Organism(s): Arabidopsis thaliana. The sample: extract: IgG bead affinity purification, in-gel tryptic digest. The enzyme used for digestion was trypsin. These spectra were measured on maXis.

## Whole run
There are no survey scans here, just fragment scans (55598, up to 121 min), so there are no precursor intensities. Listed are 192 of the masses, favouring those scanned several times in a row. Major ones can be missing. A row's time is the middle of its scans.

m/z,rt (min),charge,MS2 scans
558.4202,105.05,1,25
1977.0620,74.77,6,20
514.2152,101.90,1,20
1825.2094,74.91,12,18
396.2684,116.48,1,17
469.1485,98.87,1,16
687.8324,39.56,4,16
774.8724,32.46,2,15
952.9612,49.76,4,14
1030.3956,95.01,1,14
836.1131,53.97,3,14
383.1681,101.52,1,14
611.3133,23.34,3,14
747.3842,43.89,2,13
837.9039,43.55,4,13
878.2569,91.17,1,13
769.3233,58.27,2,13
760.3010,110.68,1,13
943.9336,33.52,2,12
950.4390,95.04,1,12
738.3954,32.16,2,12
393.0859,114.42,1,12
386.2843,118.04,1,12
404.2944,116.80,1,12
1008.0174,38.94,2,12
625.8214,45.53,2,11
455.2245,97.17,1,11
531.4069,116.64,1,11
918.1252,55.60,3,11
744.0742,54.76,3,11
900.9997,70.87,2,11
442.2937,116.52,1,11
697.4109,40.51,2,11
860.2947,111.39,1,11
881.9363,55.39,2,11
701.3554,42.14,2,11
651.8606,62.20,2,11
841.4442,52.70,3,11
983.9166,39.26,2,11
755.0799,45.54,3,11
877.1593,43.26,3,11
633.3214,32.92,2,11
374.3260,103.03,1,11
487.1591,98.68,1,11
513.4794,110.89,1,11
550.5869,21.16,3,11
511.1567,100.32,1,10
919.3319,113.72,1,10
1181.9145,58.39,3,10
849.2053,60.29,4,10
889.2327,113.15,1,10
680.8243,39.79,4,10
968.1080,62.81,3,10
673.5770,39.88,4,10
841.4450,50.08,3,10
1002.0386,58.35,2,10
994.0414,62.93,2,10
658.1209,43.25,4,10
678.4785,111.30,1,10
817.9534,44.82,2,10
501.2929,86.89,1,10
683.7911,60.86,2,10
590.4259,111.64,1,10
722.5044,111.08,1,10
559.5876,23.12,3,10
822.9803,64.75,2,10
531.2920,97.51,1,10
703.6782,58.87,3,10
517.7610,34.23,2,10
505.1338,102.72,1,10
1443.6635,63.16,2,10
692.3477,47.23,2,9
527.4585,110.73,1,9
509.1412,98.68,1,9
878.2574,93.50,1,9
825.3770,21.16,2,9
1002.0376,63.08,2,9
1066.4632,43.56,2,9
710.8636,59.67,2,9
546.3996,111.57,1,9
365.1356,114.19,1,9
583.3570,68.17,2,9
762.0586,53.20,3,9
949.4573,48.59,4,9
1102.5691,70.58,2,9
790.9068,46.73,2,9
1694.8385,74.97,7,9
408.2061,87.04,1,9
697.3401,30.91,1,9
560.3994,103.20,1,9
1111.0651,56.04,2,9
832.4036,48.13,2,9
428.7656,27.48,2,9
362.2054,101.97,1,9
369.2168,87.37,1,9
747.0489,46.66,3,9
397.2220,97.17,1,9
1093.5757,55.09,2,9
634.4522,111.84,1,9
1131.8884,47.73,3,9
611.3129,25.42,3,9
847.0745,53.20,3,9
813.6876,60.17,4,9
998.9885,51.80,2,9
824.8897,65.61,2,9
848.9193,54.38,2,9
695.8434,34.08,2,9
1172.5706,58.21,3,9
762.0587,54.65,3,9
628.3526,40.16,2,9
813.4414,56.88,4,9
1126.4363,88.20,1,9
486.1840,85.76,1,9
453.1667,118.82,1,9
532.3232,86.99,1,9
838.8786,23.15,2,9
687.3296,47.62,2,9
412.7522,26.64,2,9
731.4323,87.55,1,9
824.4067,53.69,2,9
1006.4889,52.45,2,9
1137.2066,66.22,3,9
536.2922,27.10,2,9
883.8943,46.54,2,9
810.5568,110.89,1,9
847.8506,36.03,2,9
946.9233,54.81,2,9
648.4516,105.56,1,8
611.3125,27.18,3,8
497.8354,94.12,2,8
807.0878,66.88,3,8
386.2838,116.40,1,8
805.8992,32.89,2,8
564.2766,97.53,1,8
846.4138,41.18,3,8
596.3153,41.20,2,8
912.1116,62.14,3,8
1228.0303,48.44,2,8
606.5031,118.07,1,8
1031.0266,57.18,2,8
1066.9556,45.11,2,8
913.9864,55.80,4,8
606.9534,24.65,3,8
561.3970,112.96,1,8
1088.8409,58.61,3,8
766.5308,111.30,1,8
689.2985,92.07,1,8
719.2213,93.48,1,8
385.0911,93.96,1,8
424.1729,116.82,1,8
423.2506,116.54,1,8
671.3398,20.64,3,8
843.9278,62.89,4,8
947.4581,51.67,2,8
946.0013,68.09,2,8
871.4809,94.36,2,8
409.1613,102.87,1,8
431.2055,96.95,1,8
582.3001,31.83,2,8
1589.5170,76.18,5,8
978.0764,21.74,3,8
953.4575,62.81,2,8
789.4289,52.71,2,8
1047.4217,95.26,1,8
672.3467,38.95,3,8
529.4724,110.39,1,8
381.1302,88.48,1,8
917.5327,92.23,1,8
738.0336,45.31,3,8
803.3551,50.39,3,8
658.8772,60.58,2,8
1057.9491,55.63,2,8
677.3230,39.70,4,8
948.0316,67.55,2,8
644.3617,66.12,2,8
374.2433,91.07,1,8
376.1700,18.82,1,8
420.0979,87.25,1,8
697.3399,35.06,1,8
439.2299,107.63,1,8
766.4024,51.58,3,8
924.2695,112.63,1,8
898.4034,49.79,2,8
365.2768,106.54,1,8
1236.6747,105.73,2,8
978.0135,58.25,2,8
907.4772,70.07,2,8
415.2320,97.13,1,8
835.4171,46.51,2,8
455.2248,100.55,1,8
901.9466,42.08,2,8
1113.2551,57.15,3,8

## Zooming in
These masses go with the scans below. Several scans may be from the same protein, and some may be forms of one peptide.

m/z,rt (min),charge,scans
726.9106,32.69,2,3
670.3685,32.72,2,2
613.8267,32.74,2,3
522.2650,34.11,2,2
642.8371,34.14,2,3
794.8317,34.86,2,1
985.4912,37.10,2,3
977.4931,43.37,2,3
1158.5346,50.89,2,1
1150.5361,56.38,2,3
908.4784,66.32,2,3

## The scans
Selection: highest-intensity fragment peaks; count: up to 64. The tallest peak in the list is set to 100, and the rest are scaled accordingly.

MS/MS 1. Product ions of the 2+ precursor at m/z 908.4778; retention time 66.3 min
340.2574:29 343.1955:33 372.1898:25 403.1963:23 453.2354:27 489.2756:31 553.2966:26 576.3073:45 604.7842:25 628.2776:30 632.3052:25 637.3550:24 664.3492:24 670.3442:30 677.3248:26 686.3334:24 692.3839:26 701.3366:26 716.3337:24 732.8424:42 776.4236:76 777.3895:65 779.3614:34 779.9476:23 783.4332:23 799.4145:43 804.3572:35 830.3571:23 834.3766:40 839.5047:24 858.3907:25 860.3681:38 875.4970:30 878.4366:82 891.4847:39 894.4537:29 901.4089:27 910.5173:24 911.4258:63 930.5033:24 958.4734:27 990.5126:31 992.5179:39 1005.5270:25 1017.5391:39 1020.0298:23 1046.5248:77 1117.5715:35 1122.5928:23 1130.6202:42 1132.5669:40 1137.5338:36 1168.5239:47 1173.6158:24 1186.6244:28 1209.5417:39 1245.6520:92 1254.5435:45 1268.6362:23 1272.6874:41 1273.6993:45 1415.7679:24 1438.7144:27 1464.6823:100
Top hit: LGTEGLDLSDVLVEVEK
Conf.: 90%
Source protein: tRNA-uridine aminocarboxypropyltransferase (AT9943_LOCUS22198, A0A7G2FGA9)
Ions assigned: 930.5033 [y8] | 1017.5391 [y9] | 1130.6202 [y10] | 1245.6520 [y11] | 1415.7679 [y13] | 686.3334 [b7] | 799.4145 [b8] | 553.2966 [b6-18]

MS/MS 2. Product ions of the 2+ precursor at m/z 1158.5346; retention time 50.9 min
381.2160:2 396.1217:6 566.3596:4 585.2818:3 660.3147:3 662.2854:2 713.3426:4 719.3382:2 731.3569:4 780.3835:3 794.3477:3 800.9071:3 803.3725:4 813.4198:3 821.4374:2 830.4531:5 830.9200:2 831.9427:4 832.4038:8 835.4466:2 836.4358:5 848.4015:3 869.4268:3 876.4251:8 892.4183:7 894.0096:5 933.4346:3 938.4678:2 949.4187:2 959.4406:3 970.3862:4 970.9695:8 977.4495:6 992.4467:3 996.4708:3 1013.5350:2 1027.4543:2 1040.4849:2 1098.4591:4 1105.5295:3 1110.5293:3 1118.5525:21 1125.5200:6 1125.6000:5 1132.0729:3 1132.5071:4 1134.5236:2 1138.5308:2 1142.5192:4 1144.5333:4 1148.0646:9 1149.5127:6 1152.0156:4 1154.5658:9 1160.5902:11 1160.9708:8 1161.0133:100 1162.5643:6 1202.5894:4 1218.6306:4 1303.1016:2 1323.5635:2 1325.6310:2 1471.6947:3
Top hit: LGQAAM[+15.9949]GEAFLLQGGDC[+57.0215]AESFK
Conf.: 90%
Source protein: Phospho-2-dehydro-3-deoxyheptonate aldolase (At1g22410, Q9SK84)
Ions assigned: 381.2160 [y3] | 970.3862 [y9] | 1098.4591 [y10] | 1471.6947 [y13] | 992.4467 [b10] | 1105.5295 [b11] | 1218.6306 [b12] | 1149.5127 [precursor-18^2]

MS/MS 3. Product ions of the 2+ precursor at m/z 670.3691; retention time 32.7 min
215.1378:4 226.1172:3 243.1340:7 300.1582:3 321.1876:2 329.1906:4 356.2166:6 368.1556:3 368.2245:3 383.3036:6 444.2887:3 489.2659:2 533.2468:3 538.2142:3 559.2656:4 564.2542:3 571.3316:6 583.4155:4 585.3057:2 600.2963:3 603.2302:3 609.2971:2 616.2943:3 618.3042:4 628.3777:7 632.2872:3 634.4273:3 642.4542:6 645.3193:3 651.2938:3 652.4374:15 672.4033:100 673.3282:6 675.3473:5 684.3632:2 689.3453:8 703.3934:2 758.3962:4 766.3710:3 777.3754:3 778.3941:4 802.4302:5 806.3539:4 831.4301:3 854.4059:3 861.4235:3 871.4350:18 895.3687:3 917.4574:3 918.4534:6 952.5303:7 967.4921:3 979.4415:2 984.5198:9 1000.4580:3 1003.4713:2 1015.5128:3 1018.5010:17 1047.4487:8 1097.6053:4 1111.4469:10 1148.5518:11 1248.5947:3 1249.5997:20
Top hit: IEILNADNKPGR
Conf.: 85%
Source protein: Phospho-2-dehydro-3-deoxyheptonate aldolase (At1g22410, Q9SK84)
Ions assigned: 329.1906 [y3] | 571.3316 [y5] | 871.4350 [y8] | 984.5198 [y9] | 1097.6053 [y10] | 243.1340 [b2] | 356.2166 [b3] | 854.4059 [y8-17] | 967.4921 [y9-17] | 215.1378 [a2]

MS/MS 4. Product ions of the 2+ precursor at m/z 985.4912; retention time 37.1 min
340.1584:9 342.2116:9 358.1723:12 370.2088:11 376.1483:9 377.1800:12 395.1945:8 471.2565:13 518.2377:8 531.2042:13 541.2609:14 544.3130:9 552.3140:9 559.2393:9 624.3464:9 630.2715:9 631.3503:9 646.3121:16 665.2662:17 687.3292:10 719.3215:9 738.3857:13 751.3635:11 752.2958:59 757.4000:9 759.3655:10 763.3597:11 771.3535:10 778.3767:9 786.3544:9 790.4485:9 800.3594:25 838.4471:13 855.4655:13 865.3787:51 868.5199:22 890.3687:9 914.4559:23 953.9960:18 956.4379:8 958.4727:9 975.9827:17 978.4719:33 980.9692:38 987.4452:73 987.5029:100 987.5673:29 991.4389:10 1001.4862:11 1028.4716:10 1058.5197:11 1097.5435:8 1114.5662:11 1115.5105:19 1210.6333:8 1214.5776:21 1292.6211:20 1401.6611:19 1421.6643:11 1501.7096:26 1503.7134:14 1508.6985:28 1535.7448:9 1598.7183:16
Top hit: AGQIVTWVSDPM[+15.9949]HGNTIK
Conf.: 90%
Source protein: Phospho-2-dehydro-3-deoxyheptonate aldolase (At1g22410, Q9SK84)
Ions assigned: 1028.4716 [y9] | 1115.5105 [y10] | 1214.5776 [y11] | 1501.7096 [y13] | 751.3635 [y13^2] | 370.2088 [b4] | 855.4655 [b8] | 552.3140 [b6-18] | 738.3857 [b7-18] | 838.4471 [b8-17] | 1421.6643 [b13-17] | 342.2116 [a4]

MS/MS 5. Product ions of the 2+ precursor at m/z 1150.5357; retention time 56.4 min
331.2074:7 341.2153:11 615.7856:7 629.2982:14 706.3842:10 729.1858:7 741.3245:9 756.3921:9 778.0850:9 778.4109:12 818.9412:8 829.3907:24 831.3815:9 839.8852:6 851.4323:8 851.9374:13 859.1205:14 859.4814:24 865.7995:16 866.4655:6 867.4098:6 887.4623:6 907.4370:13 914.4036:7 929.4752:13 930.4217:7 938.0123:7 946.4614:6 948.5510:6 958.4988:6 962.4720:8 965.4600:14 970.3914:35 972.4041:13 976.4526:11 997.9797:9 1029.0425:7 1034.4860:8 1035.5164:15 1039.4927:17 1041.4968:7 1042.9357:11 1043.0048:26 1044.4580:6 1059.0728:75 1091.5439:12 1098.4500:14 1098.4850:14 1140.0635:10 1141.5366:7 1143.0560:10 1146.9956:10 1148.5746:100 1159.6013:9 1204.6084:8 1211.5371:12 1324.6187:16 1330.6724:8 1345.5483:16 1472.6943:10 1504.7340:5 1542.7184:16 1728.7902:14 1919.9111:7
Compared with scan 2, this peptide measures about 16.00 Da lighter. The peaks in common include scan 2's y9 and y10. Shifted by that mass: that scan's b10 to 976.4526.
Top hit: LGQAAMGEAFLLQGGDC[+57.0215]AESFK
Conf.: 90%
Source protein: Phospho-2-dehydro-3-deoxyheptonate aldolase (At1g22410, Q9SK84)
Ions assigned: 741.3245 [y6] | 970.3914 [y9] | 1098.4500 [y10] | 1211.5371 [y11] | 1324.6187 [y12] | 1542.7184 [y14] | 1728.7902 [y16] | 930.4217 [y17^2] | 629.2982 [b7] | 829.3907 [b9] | 976.4526 [b10] | 1330.6724 [b13] | 1141.5366 [precursor-18^2]

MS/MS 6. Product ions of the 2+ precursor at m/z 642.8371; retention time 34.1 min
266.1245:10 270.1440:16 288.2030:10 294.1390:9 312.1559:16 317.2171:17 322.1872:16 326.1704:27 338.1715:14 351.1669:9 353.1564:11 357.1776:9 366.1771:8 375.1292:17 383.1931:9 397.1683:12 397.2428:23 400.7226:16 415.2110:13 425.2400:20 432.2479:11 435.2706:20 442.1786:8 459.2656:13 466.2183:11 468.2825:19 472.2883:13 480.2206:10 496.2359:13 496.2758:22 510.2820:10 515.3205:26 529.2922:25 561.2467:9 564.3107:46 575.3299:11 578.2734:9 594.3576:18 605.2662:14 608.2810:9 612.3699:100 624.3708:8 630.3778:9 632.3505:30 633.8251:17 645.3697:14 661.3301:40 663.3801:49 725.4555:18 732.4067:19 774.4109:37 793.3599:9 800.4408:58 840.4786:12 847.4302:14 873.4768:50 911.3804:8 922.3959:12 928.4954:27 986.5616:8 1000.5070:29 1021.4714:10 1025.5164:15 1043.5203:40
Top hit: QLDGAHVEFLR
Conf.: 99%
Source protein: Phospho-2-dehydro-3-deoxyheptonate aldolase (At1g22410, Q9SK84) (or a close relative)
Ions assigned: 288.2030 [y2] | 435.2706 [y3] | 564.3107 [y4] | 663.3801 [y5] | 800.4408 [y6] | 400.7226 [y6^2] | 928.4954 [y8] | 1043.5203 [y9] | 357.1776 [b3] | 645.3697 [y5-18] | 1025.5164 [y9-18] | 397.1683 [b4-17] | 605.2662 [b6-17] | 633.8251 [precursor-18^2] | 266.1245 [int(GAH)] | 366.1771 [int(HVE)]

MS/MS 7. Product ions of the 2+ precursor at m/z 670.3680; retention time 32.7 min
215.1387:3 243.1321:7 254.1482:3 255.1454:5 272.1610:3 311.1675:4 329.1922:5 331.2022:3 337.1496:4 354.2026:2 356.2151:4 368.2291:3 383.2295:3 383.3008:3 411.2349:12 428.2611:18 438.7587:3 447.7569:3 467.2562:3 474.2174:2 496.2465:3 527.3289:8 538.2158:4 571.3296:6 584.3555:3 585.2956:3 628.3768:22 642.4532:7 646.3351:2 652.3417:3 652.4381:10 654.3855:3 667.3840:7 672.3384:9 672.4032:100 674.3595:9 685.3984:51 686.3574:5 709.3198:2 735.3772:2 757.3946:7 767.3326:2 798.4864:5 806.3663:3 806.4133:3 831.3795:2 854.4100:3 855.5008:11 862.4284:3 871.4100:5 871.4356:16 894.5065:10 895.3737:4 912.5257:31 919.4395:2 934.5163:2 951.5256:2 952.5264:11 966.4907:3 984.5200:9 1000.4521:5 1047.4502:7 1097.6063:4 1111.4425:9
The same precursor as scan 3 and at about the same time. Shared peaks include that scan's b2, b3, y3, y5, y8, y9 and y10.
Top hit: IEILNADNKPGR
Conf.: 90%
Source protein: Phospho-2-dehydro-3-deoxyheptonate aldolase (At1g22410, Q9SK84)
Ions assigned: 329.1922 [y3] | 571.3296 [y5] | 686.3574 [y6] | 757.3946 [y7] | 871.4356 [y8] | 984.5200 [y9] | 1097.6063 [y10] | 243.1321 [b2] | 356.2151 [b3] | 654.3855 [b6] | 854.4100 [y8-17] | 215.1387 [a2]

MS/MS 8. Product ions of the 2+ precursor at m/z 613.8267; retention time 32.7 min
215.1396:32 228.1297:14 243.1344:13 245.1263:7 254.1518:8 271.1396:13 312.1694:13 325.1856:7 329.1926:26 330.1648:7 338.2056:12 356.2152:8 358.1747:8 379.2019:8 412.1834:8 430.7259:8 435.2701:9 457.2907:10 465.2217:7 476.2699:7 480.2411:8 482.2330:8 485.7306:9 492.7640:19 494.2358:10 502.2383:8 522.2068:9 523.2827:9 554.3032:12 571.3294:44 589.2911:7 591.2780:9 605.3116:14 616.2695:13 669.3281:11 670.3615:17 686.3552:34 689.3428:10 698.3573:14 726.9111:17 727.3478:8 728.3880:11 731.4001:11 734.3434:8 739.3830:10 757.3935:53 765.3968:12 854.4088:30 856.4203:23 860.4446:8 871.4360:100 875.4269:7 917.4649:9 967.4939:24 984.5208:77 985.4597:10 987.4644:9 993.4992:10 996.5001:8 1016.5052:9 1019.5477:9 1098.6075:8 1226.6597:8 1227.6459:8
Against scan 7, the neutral mass is about 113.08 Da lighter. Recurring here: scan 7's y3, y5, y6, y7, y8 and y9. Shifted by that mass: that scan's b3 to 243.1344 (b2 here).
Top hit: EILNADNKPGR
Conf.: 99%
Source protein: Phospho-2-dehydro-3-deoxyheptonate aldolase (At1g22410, Q9SK84)
Ions assigned: 329.1926 [y3] | 457.2907 [y4] | 571.3294 [y5] | 686.3552 [y6] | 757.3935 [y7] | 379.2019 [y7^2] | 871.4360 [y8] | 984.5208 [y9] | 492.7640 [y9^2] | 243.1344 [b2] | 356.2152 [b3] | 312.1694 [y3-17] | 554.3032 [y5-17] | 669.3281 [y6-17] | 739.3830 [y7-18] | 854.4088 [y8-17] | 967.4939 [y9-17] | 338.2056 [b3-18] | 523.2827 [b5-18] | 215.1396 [a2] | 605.3116 [precursor-17^2]

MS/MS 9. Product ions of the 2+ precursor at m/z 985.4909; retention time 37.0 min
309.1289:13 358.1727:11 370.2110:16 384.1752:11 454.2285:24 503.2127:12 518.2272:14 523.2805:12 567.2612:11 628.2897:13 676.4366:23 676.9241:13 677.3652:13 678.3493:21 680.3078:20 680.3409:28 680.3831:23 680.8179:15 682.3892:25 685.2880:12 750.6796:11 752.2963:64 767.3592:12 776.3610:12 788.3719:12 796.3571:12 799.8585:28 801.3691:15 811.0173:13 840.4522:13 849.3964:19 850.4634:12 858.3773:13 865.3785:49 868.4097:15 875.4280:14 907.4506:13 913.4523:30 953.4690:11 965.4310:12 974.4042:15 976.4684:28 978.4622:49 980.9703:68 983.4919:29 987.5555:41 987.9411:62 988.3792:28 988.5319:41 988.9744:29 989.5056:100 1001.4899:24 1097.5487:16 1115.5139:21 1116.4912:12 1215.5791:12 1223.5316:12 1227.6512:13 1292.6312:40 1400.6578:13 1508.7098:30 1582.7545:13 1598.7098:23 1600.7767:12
Top hit: AGQIVTWVSDPM[+15.9949]HGNTIK
Conf.: 60%
Source protein: Phospho-2-dehydro-3-deoxyheptonate aldolase (At1g22410, Q9SK84), if the peptide is right
Ions assigned: 913.4523 [y8] | 1115.5139 [y10] | 1400.6578 [y12] | 1600.7767 [y14] | 370.2110 [b4] | 1582.7545 [y14-18] | 796.3571 [b15-18^2]

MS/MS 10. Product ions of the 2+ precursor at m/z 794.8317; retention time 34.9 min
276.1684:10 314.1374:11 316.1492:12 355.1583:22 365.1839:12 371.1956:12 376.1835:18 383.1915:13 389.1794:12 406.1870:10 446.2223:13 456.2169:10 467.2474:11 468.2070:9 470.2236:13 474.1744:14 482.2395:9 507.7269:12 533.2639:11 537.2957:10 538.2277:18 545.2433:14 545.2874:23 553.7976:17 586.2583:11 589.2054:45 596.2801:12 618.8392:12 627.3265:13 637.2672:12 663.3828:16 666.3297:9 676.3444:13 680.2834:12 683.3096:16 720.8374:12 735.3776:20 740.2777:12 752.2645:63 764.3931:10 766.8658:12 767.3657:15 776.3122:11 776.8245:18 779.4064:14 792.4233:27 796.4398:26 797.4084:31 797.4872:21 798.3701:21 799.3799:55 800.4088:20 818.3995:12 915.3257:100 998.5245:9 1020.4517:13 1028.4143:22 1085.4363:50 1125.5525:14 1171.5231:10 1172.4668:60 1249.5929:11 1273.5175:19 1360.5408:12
Top hit: LDSTSGLYYDC[+57.0215]SAH
Conf.: 99%
Source protein: Phospho-2-dehydro-3-deoxyheptonate aldolase (At1g22410, Q9SK84)
Ions assigned: 474.1744 [y4] | 589.2054 [y5] | 752.2645 [y6] | 915.3257 [y7] | 1028.4143 [y8] | 1085.4363 [y9] | 1172.4668 [y10] | 1273.5175 [y11] | 637.2672 [y11^2] | 1360.5408 [y12] | 316.1492 [b3]

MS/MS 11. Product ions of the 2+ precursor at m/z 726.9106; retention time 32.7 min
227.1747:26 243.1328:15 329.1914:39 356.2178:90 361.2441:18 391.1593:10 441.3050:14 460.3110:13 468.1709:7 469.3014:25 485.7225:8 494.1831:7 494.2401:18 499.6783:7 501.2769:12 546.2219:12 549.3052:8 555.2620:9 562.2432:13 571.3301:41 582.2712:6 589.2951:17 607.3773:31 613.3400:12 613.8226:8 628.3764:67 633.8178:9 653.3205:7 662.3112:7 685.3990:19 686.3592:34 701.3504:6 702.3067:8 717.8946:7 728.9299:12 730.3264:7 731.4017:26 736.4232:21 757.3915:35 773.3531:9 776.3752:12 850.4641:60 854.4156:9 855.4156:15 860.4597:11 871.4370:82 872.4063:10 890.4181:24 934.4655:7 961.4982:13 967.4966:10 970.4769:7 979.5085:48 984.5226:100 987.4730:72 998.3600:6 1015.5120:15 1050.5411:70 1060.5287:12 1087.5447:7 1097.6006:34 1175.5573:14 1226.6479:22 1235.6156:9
Relative to scan 3, the neutral mass is about 113.08 Da heavier. Shared peaks include that scan's y3, y5, y8, y9 and y10. Moved by the same mass: that scan's b2 to 356.2178 (b3 here), b3 to 469.3014 (b4 here).
Top hit: LIEILNADNKPGR
Conf.: 99%
Source protein: Phospho-2-dehydro-3-deoxyheptonate aldolase (At1g22410, Q9SK84)
Ions assigned: 329.1914 [y3] | 571.3301 [y5] | 686.3592 [y6] | 757.3915 [y7] | 871.4370 [y8] | 984.5226 [y9] | 1097.6006 [y10] | 549.3052 [y10^2] | 1226.6479 [y11] | 613.8226 [y11^2] | 227.1747 [b2] | 356.2178 [b3] | 469.3014 [b4] | 854.4156 [y8-17] | 967.4966 [y9-17] | 979.5085 [b9-17] | 441.3050 [a4] | 243.1328 [int(IE)]

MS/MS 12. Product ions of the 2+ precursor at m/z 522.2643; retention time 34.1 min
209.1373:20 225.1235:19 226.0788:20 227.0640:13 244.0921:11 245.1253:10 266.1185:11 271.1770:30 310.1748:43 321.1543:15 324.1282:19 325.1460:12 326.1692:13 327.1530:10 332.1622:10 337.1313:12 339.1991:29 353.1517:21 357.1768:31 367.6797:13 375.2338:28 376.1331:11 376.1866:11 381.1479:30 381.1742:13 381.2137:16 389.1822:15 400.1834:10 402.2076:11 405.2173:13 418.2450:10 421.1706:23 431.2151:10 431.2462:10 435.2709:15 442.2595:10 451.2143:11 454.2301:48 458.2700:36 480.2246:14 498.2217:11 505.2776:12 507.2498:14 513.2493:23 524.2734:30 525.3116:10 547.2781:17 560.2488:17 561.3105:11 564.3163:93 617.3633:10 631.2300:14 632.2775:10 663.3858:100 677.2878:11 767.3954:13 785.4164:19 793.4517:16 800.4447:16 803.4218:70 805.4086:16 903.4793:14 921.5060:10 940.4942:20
Against scan 6, the neutral mass is about 241.15 Da lighter. The peaks in common include scan 6's y3, y4, y5 and y6.
Top hit: DGAHVEFLR
Conf.: 95%
Source protein: Phospho-2-dehydro-3-deoxyheptonate aldolase (At1g22410, Q9SK84) (or a close relative)
Ions assigned: 435.2709 [y3] | 564.3163 [y4] | 663.3858 [y5] | 800.4447 [y6] | 244.0921 [b3] | 381.1479 [b4] | 480.2246 [b5] | 271.1770 [y2-17] | 418.2450 [y3-17] | 547.2781 [y4-17] | 226.0788 [b3-18] | 376.1866 [int(VEF)] | 513.2493 [int(HVEF)]

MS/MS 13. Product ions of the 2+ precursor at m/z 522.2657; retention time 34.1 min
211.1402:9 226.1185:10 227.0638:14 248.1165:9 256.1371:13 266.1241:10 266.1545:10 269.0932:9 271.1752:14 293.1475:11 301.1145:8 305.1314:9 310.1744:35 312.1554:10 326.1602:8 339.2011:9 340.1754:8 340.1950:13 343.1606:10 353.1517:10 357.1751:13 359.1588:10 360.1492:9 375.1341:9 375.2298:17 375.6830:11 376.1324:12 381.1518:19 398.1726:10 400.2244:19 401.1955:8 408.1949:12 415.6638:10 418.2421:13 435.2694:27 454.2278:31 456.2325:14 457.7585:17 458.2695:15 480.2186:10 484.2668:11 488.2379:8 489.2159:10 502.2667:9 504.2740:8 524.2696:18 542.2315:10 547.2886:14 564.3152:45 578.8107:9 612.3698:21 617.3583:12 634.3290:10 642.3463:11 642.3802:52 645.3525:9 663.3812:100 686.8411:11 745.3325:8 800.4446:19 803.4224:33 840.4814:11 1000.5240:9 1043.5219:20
The same precursor as scan 12 and at about the same time. The peaks in common include scan 12's b4, b5, y3, y4, y5 and y6.
Top hit: DGAHVEFLR
Conf.: 98%
Source protein: Phospho-2-dehydro-3-deoxyheptonate aldolase (At1g22410, Q9SK84) (or a close relative)
Ions assigned: 435.2694 [y3] | 564.3152 [y4] | 663.3812 [y5] | 800.4446 [y6] | 381.1518 [b4] | 480.2186 [b5] | 305.1314 [b6^2] | 271.1752 [y2-17] | 418.2421 [y3-17] | 547.2886 [y4-17] | 456.2325 [y8-17^2] | 1043.5219 [precursor] | 266.1241 [int(GAH)]

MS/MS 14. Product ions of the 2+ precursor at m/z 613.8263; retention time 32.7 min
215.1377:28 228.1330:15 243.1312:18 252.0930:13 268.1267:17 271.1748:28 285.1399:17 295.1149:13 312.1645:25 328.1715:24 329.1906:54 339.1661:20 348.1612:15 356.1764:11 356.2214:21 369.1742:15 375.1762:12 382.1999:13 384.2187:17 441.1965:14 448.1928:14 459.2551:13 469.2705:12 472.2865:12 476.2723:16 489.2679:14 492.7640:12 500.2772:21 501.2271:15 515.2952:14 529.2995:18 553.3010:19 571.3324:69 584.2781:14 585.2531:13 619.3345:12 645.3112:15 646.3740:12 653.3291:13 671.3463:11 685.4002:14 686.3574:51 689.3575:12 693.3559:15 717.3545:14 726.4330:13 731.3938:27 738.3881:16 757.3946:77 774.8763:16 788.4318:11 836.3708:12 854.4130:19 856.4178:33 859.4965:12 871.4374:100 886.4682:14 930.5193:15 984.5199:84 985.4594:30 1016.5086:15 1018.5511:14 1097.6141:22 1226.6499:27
The same precursor as scan 8 and at about the same time. Recurring here: scan 8's b3, y3, y5, y6, y7, y8, y9 and y9^2.
Top hit: EILNADNKPGR
Conf.: 99%
Source protein: Phospho-2-dehydro-3-deoxyheptonate aldolase (At1g22410, Q9SK84)
Ions assigned: 329.1906 [y3] | 571.3324 [y5] | 686.3574 [y6] | 757.3946 [y7] | 871.4374 [y8] | 984.5199 [y9] | 492.7640 [y9^2] | 1097.6141 [y10] | 243.1312 [b2] | 356.2214 [b3] | 312.1645 [y3-17] | 854.4130 [y8-17] | 215.1377 [a2] | 1226.6499 [precursor] | 228.1330 [int(LN)]

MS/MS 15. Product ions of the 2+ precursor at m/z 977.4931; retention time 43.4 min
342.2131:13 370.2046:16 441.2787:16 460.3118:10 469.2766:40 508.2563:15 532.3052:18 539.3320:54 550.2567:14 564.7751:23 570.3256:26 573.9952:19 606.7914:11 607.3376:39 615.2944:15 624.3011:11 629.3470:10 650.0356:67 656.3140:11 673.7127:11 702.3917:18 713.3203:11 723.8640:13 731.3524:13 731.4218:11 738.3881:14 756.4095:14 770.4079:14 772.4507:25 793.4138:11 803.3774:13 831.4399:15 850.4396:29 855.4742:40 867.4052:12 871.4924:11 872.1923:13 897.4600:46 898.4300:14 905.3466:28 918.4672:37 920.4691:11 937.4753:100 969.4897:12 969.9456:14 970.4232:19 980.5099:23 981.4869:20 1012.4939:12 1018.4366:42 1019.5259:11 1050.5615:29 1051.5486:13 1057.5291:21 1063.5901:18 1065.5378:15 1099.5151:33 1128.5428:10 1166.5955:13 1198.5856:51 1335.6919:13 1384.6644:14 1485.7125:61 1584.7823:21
Compared with scan 4, this peptide measures about 16.00 Da lighter. Shared peaks include scan 4's b4 and b8. Moved by the same mass: that scan's y9 to 1012.4939, y10 to 1099.5151, y11 to 1198.5856, y13 to 1485.7125.
Top hit: AGQIVTWVSDPMHGNTIK
Conf.: 90%
Source protein: Phospho-2-dehydro-3-deoxyheptonate aldolase (At1g22410, Q9SK84)
Ions assigned: 532.3052 [y5] | 897.4600 [y8] | 1012.4939 [y9] | 1099.5151 [y10] | 550.2567 [y10^2] | 1198.5856 [y11] | 1384.6644 [y12] | 1485.7125 [y13] | 1584.7823 [y14] | 370.2046 [b4] | 469.2766 [b5] | 570.3256 [b6] | 756.4095 [b7] | 855.4742 [b8] | 1057.5291 [b10] | 738.3881 [b7-18] | 731.3524 [b14-18^2] | 342.2131 [a4] | 441.2787 [a5]

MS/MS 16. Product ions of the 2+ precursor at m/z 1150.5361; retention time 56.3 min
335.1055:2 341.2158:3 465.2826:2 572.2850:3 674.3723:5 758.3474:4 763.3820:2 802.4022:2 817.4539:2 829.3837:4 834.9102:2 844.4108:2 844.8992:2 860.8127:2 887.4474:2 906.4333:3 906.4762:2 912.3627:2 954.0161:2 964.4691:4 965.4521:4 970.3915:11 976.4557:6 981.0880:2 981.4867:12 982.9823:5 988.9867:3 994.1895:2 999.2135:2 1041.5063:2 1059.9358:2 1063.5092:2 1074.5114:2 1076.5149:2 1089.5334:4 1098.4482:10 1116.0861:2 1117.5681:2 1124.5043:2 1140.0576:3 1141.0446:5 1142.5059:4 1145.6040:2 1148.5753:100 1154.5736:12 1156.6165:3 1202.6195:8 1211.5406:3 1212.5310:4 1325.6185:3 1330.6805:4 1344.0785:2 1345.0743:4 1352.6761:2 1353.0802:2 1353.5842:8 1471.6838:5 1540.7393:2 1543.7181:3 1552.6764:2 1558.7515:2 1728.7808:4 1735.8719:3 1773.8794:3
The same precursor as scan 5 and at about the same time. The peaks in common include scan 5's b9, b10, b13, y9, y10, y11 and y16.
Top hit: LGQAAMGEAFLLQGGDC[+57.0215]AESFK
Conf.: 90%
Source protein: Phospho-2-dehydro-3-deoxyheptonate aldolase (At1g22410, Q9SK84)
Ions assigned: 970.3915 [y9] | 1098.4482 [y10] | 1211.5406 [y11] | 1471.6838 [y13] | 1728.7808 [y16] | 572.2850 [b6] | 758.3474 [b8] | 829.3837 [b9] | 976.4557 [b10] | 1089.5334 [b11] | 1202.6195 [b12] | 1330.6805 [b13]

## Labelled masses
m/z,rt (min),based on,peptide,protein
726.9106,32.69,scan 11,LIEILNADNKPGR,Phospho-2-dehydro-3-deoxyheptonate aldolase (Q9SK84)
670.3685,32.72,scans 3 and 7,IEILNADNKPGR,Phospho-2-dehydro-3-deoxyheptonate aldolase (Q9SK84)
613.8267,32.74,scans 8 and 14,EILNADNKPGR,Phospho-2-dehydro-3-deoxyheptonate aldolase (Q9SK84)
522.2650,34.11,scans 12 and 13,DGAHVEFLR,Phospho-2-dehydro-3-deoxyheptonate aldolase (Q9SK84) (or a close relative)
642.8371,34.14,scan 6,QLDGAHVEFLR,Phospho-2-dehydro-3-deoxyheptonate aldolase (Q9SK84) (or a close relative)
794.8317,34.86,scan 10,LDSTSGLYYDC[+57.0215]SAH,Phospho-2-dehydro-3-deoxyheptonate aldolase (Q9SK84)
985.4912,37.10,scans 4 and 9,AGQIVTWVSDPM[+15.9949]HGNTIK,Phospho-2-dehydro-3-deoxyheptonate aldolase (Q9SK84)
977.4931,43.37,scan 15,AGQIVTWVSDPMHGNTIK,Phospho-2-dehydro-3-deoxyheptonate aldolase (Q9SK84)
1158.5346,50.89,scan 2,LGQAAM[+15.9949]GEAFLLQGGDC[+57.0215]AESFK,Phospho-2-dehydro-3-deoxyheptonate aldolase (Q9SK84)
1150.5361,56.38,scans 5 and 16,LGQAAMGEAFLLQGGDC[+57.0215]AESFK,Phospho-2-dehydro-3-deoxyheptonate aldolase (Q9SK84)
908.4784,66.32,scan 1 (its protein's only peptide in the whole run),LGTEGLDLSDVLVEVEK,tRNA-uridine aminocarboxypropyltransferase (A0A7G2FGA9) (rests on one peptide)

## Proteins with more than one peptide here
- Scans 2, 3, 4, 5, 6, 7, 8, 10, 11, 12, 13, 14, 15 and 16: 8 peptides of Phospho-2-dehydro-3-deoxyheptonate aldolase (At1g22410, Q9SK84). These scans cover residues 123-144, 318-331, 341-351, 373-385 and 411-428 of its 527 residues. 2 of the peptides could also come from a close relative. Scan 9 may belong here too.